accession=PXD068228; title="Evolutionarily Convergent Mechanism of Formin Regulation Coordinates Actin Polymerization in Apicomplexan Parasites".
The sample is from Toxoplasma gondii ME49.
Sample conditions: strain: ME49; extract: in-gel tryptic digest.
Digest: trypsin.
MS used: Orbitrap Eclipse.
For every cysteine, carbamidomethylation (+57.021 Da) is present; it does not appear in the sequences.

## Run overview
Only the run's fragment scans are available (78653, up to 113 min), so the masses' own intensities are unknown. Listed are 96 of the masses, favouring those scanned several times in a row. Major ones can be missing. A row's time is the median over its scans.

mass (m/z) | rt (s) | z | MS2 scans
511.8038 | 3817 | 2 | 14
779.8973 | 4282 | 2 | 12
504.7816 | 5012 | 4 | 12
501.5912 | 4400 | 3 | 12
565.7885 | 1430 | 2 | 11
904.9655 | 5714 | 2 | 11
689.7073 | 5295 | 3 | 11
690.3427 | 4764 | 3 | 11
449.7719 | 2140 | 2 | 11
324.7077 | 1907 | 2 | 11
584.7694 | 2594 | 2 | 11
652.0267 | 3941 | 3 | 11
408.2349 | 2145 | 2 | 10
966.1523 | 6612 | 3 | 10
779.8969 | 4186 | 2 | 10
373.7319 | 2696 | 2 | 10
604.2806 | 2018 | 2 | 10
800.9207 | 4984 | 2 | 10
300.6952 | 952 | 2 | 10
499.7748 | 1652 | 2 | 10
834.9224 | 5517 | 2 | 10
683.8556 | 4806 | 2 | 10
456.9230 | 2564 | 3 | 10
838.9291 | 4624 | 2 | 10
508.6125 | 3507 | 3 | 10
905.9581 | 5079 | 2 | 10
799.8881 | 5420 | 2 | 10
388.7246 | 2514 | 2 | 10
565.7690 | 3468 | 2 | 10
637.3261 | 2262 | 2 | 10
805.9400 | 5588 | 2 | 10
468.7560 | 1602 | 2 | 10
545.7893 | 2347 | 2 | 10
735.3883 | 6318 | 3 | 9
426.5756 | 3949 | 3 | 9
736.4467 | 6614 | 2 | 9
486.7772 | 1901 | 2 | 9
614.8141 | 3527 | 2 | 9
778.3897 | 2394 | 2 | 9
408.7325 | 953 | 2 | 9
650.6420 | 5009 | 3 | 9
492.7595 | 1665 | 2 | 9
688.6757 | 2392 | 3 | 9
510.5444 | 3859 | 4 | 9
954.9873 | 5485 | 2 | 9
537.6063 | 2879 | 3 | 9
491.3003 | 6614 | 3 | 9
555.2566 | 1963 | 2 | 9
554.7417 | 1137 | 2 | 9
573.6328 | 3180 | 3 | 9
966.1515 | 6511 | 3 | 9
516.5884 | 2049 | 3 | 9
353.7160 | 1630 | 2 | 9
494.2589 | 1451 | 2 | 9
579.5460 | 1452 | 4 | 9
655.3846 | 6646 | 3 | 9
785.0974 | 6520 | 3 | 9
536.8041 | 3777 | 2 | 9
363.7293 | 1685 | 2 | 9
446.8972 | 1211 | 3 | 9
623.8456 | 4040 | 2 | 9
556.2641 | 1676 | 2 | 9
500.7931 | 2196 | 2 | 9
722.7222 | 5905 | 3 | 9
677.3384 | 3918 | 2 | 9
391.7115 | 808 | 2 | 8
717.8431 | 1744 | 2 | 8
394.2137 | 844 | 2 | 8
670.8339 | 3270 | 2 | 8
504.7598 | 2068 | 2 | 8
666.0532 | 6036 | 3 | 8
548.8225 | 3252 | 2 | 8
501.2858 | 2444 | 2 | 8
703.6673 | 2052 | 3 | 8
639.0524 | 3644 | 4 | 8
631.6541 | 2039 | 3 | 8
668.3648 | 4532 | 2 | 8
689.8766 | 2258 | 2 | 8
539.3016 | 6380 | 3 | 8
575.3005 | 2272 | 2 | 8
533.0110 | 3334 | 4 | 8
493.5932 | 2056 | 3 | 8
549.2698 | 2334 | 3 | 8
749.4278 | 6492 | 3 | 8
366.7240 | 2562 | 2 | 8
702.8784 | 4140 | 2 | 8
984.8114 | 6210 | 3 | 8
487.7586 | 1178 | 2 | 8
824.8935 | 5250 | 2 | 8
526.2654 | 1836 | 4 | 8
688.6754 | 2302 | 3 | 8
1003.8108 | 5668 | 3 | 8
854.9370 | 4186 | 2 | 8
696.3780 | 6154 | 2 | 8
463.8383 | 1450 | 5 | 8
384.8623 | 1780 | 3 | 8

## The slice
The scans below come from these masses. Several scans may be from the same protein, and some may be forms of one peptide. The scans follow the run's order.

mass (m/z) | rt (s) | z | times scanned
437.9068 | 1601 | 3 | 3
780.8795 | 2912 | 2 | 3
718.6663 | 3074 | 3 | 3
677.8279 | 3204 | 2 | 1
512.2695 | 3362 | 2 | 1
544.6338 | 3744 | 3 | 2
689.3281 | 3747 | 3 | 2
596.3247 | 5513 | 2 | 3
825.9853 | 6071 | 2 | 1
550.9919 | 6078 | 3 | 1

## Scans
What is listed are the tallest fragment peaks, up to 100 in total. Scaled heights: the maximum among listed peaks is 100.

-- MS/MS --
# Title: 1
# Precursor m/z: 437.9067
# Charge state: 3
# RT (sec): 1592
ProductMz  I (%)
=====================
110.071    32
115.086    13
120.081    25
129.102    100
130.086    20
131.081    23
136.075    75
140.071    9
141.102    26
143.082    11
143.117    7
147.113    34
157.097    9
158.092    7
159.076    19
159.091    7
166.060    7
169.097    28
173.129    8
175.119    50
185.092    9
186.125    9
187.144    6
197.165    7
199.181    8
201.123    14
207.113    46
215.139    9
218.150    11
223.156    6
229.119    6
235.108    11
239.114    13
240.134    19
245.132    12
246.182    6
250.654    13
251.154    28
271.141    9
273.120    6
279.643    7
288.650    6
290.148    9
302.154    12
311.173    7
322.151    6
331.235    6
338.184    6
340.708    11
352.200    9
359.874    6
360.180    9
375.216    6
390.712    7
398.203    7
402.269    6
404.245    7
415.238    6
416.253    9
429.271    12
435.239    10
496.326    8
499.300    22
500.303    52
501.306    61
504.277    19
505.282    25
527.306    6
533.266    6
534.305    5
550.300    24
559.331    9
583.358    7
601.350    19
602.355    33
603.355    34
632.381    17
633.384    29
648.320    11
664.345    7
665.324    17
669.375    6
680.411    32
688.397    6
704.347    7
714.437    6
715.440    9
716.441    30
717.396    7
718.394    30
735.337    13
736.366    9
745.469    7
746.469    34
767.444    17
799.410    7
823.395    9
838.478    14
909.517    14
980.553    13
Peak labels: y1+ +K (147.113), y2+ +V (246.182), y4+ +HL (496.326), y5+ +S (583.358), y6+ +P (680.411), y6++ (340.708), y7+ +S (767.444), y8+ +A (838.478), y9+ +A (909.517), y10+ +A (980.553), y11+++ +P (359.874), b2+ +YA (235.108), y1-H2O+ (129.102), y1-NH3+ (130.086), y7-H2O++ (375.216), a2+ (207.113), int. APA (240.134), int. APAA (311.173), int. PSH (322.151), int. SHL (338.184), int. PAAAS (398.203), int. PSHLV (534.305), immonium H (110.071), immonium Y (136.075)
Best match: YAPAAASPSHLVK
ID confidence: 99%
Protein: Transducin beta-like protein TBL1 (TBL1, A0A125YX34)
Apparently also in the isolation window: THLHSADLFDR, 3+, precursor 437.89. Ions: y1+ (175.119), b2+ (239.114), y2+ (290.148), b3+ (352.200), y4+ (550.300), y5+ (665.324), y6+ (736.366), y7+ (823.395)

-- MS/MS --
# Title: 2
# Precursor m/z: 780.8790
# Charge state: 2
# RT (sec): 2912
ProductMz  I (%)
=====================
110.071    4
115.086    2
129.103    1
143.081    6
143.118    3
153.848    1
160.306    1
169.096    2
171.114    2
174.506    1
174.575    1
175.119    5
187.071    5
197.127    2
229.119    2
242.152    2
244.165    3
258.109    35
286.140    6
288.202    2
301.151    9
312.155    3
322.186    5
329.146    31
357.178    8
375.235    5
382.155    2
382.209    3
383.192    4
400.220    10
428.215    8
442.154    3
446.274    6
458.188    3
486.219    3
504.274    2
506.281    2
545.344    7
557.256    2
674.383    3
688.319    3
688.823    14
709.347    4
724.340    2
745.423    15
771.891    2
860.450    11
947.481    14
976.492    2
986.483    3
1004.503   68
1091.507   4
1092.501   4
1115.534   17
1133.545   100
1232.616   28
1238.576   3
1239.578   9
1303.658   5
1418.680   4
Peak labels: y1+ +R (175.119), y2+ +L (288.202), y3+ +S (375.235), y4+ +A (446.274), y5+ +V (545.344), y6+ +E (674.383), y7+ +A (745.423), y8+ +D (860.450), y9+ +S (947.481), y10+ +G (1004.503), y11+ +E (1133.545), y12+ +V (1232.616), y13+ +A (1303.658), y14+ +D (1418.680), b2+ +AA (143.081), b3+ +D (258.109), b4+ +A (329.146), b5+ +V (428.215), b6+ +E (557.256), y10-H2O+ (986.483), y11-H2O+ (1115.534), a2+ (115.086), a4+ (301.151), a5+ (400.220), int. AV-CO (143.118), int. AV (171.114), int. AD (187.071), int. VE (229.119), int. DAV (286.140), int. ADAV (357.178)
Best match: AADAVEGSDAEVASLR
ID confidence: 99%
Protein: Transducin beta-like protein TBL1 (TBL1, A0A125YX34)

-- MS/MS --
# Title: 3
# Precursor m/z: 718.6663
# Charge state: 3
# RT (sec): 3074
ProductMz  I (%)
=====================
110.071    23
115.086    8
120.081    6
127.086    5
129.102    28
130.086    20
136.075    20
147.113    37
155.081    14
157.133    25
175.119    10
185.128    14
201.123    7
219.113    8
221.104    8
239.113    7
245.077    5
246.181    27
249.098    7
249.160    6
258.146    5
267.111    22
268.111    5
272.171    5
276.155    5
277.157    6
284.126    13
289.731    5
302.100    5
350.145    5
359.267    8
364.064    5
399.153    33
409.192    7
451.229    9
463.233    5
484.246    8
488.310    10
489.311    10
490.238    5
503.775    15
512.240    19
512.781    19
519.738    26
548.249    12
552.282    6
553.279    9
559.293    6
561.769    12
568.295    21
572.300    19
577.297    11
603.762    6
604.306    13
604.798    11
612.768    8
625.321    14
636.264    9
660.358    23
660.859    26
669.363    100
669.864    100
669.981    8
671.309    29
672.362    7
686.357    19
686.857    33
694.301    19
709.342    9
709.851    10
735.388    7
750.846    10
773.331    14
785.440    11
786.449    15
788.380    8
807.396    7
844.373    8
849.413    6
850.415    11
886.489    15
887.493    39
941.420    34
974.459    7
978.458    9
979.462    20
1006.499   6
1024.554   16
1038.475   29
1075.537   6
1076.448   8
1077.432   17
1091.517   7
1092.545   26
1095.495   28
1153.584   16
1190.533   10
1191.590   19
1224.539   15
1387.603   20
Peak labels: y1+ +K (147.113), y2+ +E (276.155), y5+ +ACE (636.264), y6+ +H (773.331), y7+ +A (844.373), y8+ +P (941.420), y9+ +P (1038.475), y9++ (519.738), y10+ +G (1095.495), y10++ (548.249), y11+ +E (1224.539), y11++ (612.768), y12+ +Y (1387.603), y12++ (694.301), y13++ +I (750.846), y14++ +I (807.396), y18+++ (671.309), y1-H2O+ (129.102), y1-NH3+ (130.086), y2-H2O+ (258.146), y11-H2O++ (603.762), a2+ (115.086), int. PGE (284.126), int. GED (302.100), int. PGED (399.153), int. PGEDI (512.240), int. PGEDII (625.321), immonium H (110.071), immonium Y (136.075)
Best match: AAPGEDIIYEGPPAHACEEK
ID confidence: 99%
Protein: Transducin beta-like protein TBL1 (TBL1, A0A125YX34)

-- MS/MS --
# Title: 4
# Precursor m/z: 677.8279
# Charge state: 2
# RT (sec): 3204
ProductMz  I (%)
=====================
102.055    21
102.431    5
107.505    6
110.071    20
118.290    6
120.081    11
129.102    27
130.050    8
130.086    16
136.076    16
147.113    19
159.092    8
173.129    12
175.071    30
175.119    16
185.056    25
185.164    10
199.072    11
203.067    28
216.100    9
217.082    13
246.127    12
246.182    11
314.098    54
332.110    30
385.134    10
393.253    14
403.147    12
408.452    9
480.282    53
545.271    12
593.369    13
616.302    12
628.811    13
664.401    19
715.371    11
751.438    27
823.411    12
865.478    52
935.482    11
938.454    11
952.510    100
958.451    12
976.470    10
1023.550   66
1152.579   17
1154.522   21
Peak labels: y1+ +K (147.113), y2+ +V (246.182), y3+ +F (393.253), y4+ +S (480.282), y5+ +I (593.369), y6+ +A (664.401), y7+ +S (751.438), y8+ +N (865.478), y9+ +S (952.510), y10+ +A (1023.550), b2+ +DS (203.067), b3+ +E (332.110), b4+ +A (403.147), y1-H2O+ (129.102), y1-NH3+ (130.086), y9-NH3+ (935.482), b2-H2O+ (185.056), b3-H2O+ (314.098), b4-H2O+ (385.134), a2+ (175.071), int. SE-H2O (199.072), int. SE (217.082), immonium E (102.055), immonium F (120.081)
Best match: DSEASNSAISFVK
ID confidence: 99%
Protein: Transducin beta-like protein TBL1 (TBL1, A0A125YX34)

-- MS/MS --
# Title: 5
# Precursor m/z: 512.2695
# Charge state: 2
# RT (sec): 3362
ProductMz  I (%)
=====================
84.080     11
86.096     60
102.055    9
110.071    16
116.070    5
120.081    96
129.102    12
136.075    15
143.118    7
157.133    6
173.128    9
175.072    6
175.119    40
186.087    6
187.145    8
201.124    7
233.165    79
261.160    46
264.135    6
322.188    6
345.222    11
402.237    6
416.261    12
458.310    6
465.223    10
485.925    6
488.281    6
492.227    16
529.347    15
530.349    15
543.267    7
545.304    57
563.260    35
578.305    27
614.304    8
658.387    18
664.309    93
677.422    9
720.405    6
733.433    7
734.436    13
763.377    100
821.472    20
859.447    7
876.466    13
Peak labels: y1+ +R (175.119), y4+ +AMD (492.227), y5+ +A (563.260), y6+ +T (664.309), y7+ +V (763.377), y8+ +L (876.466), b2+ +FL (261.160), a2+ (233.165), int. VT-CO (173.128), int. VT (201.124), immonium L/I (86.096), immonium F (120.081)
Best match: FLVTAAMDR
ID confidence: 99%
Protein: Transducin beta-like protein TBL1 (TBL1, A0A125YX34)

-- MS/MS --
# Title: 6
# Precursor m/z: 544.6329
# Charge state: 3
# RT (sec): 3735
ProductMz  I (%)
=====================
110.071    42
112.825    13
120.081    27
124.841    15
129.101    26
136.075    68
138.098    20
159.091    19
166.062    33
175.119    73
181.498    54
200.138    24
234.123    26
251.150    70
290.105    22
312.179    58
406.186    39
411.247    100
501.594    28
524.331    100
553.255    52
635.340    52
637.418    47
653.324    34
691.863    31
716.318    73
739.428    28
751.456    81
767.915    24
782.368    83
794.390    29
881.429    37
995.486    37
Peak labels: y1+ +R (175.119), y2+ +H (312.179), y3+ +V (411.247), y4+ +L (524.331), y5+ +L (637.418), y6+ +N (751.456), b2+ +IH (251.150), b6+ (653.324), b7+ +E (782.368), b8+ +V (881.429), b9+ +N (995.486), immonium H (110.071)
Best match: IHLSSDEVNLLVHR
ID confidence: 99%
Protein: Transducin beta-like protein TBL1 (TBL1, A0A125YX34)

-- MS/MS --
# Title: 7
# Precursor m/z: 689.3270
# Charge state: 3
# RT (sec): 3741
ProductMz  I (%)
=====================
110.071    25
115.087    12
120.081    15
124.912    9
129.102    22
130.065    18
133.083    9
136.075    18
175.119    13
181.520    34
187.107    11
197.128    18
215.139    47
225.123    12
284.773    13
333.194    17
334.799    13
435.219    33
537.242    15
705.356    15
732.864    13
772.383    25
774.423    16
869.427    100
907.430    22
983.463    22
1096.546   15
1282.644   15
Peak labels: y2+ +WK (333.194), y7+ (772.383), y8+ +P (869.427), y8++ (435.219), y9+ +N (983.463), y10+ +L (1096.546), y1-H2O+ (129.102), b2-H2O+ (225.123), a2+ (215.139), int. PGSSAH (537.242), immonium H (110.071)
Best match: ELEGPCVGGALNPGSSAHWK
ID confidence: 90%
Protein: Transducin beta-like protein TBL1 (TBL1, A0A125YX34)

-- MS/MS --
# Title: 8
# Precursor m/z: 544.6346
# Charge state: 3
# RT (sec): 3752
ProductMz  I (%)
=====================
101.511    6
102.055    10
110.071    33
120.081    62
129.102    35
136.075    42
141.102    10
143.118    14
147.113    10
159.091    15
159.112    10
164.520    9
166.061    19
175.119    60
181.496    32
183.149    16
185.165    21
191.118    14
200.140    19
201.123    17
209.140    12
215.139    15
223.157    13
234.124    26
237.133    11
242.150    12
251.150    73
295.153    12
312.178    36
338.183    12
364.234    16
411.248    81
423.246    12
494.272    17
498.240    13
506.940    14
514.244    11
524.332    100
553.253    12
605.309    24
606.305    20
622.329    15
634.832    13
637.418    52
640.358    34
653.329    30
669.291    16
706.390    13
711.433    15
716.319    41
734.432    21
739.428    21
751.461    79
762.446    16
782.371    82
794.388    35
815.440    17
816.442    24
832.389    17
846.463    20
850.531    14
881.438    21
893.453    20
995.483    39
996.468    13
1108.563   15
Same precursor as scan 6 and at about the same time. Recurring here: that scan's b8+, b9+, y1+, y2+, y3+, y4+, y5+ and y6+.
Peak labels: y1+ +R (175.119), y2+ +H (312.178), y3+ +V (411.248), y4+ +L (524.332), y5+ +L (637.418), y6+ +N (751.461), y7+ +V (850.531), y11++ (634.832), y13+++ +HL (506.940), b2+ +IH (251.150), b3+ +L (364.234), b6+ +SSD (653.329), b7+ +E (782.371), b8+ +V (881.438), b9+ +N (995.483), b9++ (498.240), b10+ +L (1108.563), y2-NH3+ (295.153), y6-NH3+ (734.432), a2+ (223.157), int. LS (201.123), int. VH-CO (209.140), int. VH (237.133), int. HLS (338.183), immonium E (102.055), immonium H (110.071)
Best match: IHLSSDEVNLLVHR
ID confidence: 99%
Protein: Transducin beta-like protein TBL1 (TBL1, A0A125YX34)

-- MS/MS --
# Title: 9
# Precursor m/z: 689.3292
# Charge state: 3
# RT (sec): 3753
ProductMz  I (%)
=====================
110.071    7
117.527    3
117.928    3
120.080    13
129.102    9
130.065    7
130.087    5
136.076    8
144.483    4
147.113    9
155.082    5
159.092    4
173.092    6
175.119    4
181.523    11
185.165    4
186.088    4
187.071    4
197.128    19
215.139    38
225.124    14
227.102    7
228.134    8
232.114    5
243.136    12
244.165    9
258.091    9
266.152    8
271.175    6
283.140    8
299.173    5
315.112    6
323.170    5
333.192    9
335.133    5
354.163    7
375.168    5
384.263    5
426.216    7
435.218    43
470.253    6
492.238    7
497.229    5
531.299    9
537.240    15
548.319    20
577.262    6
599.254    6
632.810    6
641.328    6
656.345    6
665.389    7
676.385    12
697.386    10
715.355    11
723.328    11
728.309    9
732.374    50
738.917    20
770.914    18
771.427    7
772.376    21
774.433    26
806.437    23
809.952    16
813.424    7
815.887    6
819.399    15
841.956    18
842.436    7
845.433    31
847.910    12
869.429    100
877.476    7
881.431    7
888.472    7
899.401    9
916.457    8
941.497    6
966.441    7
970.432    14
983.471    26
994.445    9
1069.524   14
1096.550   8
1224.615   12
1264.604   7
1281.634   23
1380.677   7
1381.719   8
The same precursor as scan 7 and at about the same time. Shared peaks include that scan's y2+, y7+, y8+, y8++, y9+ and y10+.
Peak labels: y1+ +K (147.113), y2+ +W (333.192), y3+ +H (470.253), y6+ +SSA (715.355), y7+ +G (772.376), y8+ +P (869.429), y8++ (435.218), y9+ +N (983.471), y9++ (492.238), y10+ +L (1096.550), y12+ +GA (1224.615), y13+ +G (1281.634), y13++ (641.328), y16++ +PCV (819.399), y17++ +G (847.910), b2+ +EL (243.136), b9+ (899.401), b10+ +A (970.432), y1-H2O+ (129.102), y1-NH3+ (130.087), y8-H2O++ (426.216), y9-NH3+ (966.441), y13-NH3+ (1264.604), y13-NH3++ (632.810), b2-H2O+ (225.124), b3-H2O+ (354.163), a2+ (215.139), int. GP (155.082), int. GGA (186.088), int. EG (187.071), int. LN (228.134), int. PC (258.091), int. ALN (299.173), int. GPC (315.112), int. PGSSAH (537.240), immonium H (110.071), immonium W (159.092)
Best match: ELEGPCVGGALNPGSSAHWK
ID confidence: 99%
Protein: Transducin beta-like protein TBL1 (TBL1, A0A125YX34)

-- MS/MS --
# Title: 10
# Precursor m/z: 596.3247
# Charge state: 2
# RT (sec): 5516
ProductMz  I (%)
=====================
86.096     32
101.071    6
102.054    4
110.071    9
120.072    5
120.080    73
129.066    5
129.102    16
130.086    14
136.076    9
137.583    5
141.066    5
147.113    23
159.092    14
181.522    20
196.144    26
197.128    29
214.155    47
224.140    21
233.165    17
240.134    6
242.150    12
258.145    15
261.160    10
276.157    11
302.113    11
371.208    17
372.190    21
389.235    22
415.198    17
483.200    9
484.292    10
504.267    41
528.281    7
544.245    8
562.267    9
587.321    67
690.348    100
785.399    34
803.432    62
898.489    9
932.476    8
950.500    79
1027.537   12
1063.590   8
Peak labels: y1+ +K (147.113), y2+ +E (276.157), y3+ +L (389.235), y4+ +D (504.267), y5+ +W (690.348), y6+ +L (803.432), y7+ +F (950.500), y8+ +L (1063.590), b2+ +QL (242.150), y1-H2O+ (129.102), y1-NH3+ (130.086), y2-H2O+ (258.145), b2-H2O+ (224.140), b3-H2O+ (371.208), b3-NH3+ (372.190), b4-H2O+ (484.292), b6-H2O+ (785.399), b7-H2O+ (898.489), b8-H2O+ (1027.537), a1+ (101.071), a2+ (214.155), parent-H2O++ (587.321), int. LF-CO (233.165), int. LF (261.160), int. WD (302.113), int. LWD (415.198), int. LWDL (528.281), int. WDLE (544.245), int. FLWD (562.267), immonium L/I (86.096), immonium E (102.054), immonium F (120.080), immonium W (159.092)
Best match: QLFLWDLEK
ID confidence: 99%
Protein: Transducin beta-like protein TBL1 (TBL1, A0A125YX34)

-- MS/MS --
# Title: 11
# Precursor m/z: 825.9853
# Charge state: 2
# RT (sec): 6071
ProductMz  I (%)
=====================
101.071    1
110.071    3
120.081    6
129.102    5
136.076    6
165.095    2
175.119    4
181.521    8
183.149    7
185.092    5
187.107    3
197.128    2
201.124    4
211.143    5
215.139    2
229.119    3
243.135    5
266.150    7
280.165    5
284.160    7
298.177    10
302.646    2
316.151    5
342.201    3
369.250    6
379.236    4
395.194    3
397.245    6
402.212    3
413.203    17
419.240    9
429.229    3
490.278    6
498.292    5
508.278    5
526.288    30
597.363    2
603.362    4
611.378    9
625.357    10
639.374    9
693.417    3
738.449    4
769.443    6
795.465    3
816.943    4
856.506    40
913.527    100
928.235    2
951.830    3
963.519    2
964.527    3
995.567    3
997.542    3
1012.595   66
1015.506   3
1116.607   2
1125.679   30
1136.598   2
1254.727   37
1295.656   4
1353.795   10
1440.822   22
Peak labels: y1+ +R (175.119), y3+ +PF (419.240), y4+ +A (490.278), y5+ +L (603.362), y8+ +PGV (856.506), y9+ +G (913.527), y10+ +V (1012.595), y11+ +I (1125.679), y12+ +E (1254.727), y13+ +V (1353.795), y14+ +S (1440.822), y15++ +P (769.443), b2+ +LP (211.143), b3+ +S (298.177), b4+ +V (397.245), b5+ +E (526.288), b6+ +I (639.374), b8+ +VG (795.465), y3-NH3+ (402.212), y10-NH3+ (995.567), y10-NH3++ (498.292), b3-H2O+ (280.165), b4-H2O+ (379.236), b5-H2O+ (508.278), a2+ (183.149), a4+ (369.250), a6+ (611.378), int. PS (185.092), int. SV (187.107), int. VE-CO (201.124), int. EI-CO (215.139), int. VE (229.119), int. EI (243.135), int. PSV-H2O (266.150), int. PSV (284.160), int. SVE (316.151), int. VEI (342.201), int. PSVE (413.203), int. PSVEIV (625.357), immonium F (120.081)
Best match: LPSVEIVGPGVLAPFR
ID confidence: 99%
Protein: Transducin beta-like protein TBL1 (TBL1, A0A125YX34)

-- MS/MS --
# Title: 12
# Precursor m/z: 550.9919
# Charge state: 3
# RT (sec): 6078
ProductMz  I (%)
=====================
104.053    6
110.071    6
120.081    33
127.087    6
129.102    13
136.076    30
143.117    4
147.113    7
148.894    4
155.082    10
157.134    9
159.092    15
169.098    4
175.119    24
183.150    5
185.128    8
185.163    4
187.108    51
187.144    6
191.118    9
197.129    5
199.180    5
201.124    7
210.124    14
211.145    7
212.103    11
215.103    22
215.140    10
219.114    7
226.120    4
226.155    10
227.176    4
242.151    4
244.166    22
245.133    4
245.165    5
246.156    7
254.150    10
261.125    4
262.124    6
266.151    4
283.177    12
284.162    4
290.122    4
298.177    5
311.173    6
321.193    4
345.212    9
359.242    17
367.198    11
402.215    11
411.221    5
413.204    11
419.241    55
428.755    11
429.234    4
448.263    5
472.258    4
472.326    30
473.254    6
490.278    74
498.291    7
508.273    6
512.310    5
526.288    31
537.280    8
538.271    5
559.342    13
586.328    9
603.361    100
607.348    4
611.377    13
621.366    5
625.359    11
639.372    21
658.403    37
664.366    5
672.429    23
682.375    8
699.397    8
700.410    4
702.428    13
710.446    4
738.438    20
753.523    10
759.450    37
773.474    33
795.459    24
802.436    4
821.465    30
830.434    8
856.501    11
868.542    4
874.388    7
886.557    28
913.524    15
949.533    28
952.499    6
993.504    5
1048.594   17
The same neutral mass as scan 11, at another charge and at about the same time. Recurring here: that scan's b6+, b8+, y1+, y3+, y4+, y5+, y8+ and y9+.
Peak labels: y1+ +R (175.119), y3+ +PF (419.241), y3++ (210.124), y4+ +A (490.278), y5+ +L (603.361), y6+ +V (702.428), y7+ +G (759.450), y8+ +P (856.501), y8++ (428.755), y9+ +G (913.524), b2+ +LP (211.145), b3+ +S (298.177), b5+ +VE (526.288), b6+ +I (639.372), b7+ +V (738.438), b8+ +G (795.459), b10+ +PG (949.533), b11+ +V (1048.594), y3-NH3+ (402.215), y4-NH3+ (473.254), y5-NH3+ (586.328), y10-NH3++ (498.291), b5-H2O+ (508.273), b6-H2O+ (621.366), a2+ (183.150), a6+ (611.377), a7+ (710.446), int. GP-CO (127.087), int. GP (155.082), int. LA-CO (157.134), int. AP (169.098), int. LA (185.128), int. SV (187.108), int. GPG (212.103), int. VGP (254.150), int. PSV-H2O (266.151), int. PSV (284.162), int. VGPG (311.173), int. PSVE (413.204), int. SVEI (429.234), int. PSVEIV (625.359), immonium F (120.081)
Best match: LPSVEIVGPGVLAPFR
ID confidence: 99%
Protein: Transducin beta-like protein TBL1 (TBL1, A0A125YX34)
Apparently also in the isolation window: GKESIALMYWLLAR, 3+, precursor 550.97. Ions: y2+ (246.156), y3+ (359.242), y4+ (472.326), y5+ (658.403), y6+ (821.465), b9+ (993.504)

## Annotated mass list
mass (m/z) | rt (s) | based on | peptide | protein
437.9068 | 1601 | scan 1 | YAPAAASPSHLVK | TBL1
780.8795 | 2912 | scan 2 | AADAVEGSDAEVASLR | TBL1
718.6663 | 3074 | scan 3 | AAPGEDIIYEGPPAHACEEK | TBL1
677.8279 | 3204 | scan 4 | DSEASNSAISFVK | TBL1
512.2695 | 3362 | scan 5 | FLVTAAMDR | TBL1
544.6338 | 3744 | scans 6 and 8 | IHLSSDEVNLLVHR | TBL1
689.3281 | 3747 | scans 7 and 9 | ELEGPCVGGALNPGSSAHWK | TBL1
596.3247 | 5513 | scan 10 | QLFLWDLEK | TBL1
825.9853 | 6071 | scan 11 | LPSVEIVGPGVLAPFR | TBL1
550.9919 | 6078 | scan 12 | LPSVEIVGPGVLAPFR | TBL1

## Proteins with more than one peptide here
- Scans 1, 2, 3, 4, 5, 6, 7, 8, 9, 10, 11 and 12: 9 peptides of Transducin beta-like protein TBL1 (TBL1, A0A125YX34). These scans cover residues 3-16, 122-134, 266-285, 330-365, 464-476, 610-625 and 680-697 of its 794 residues.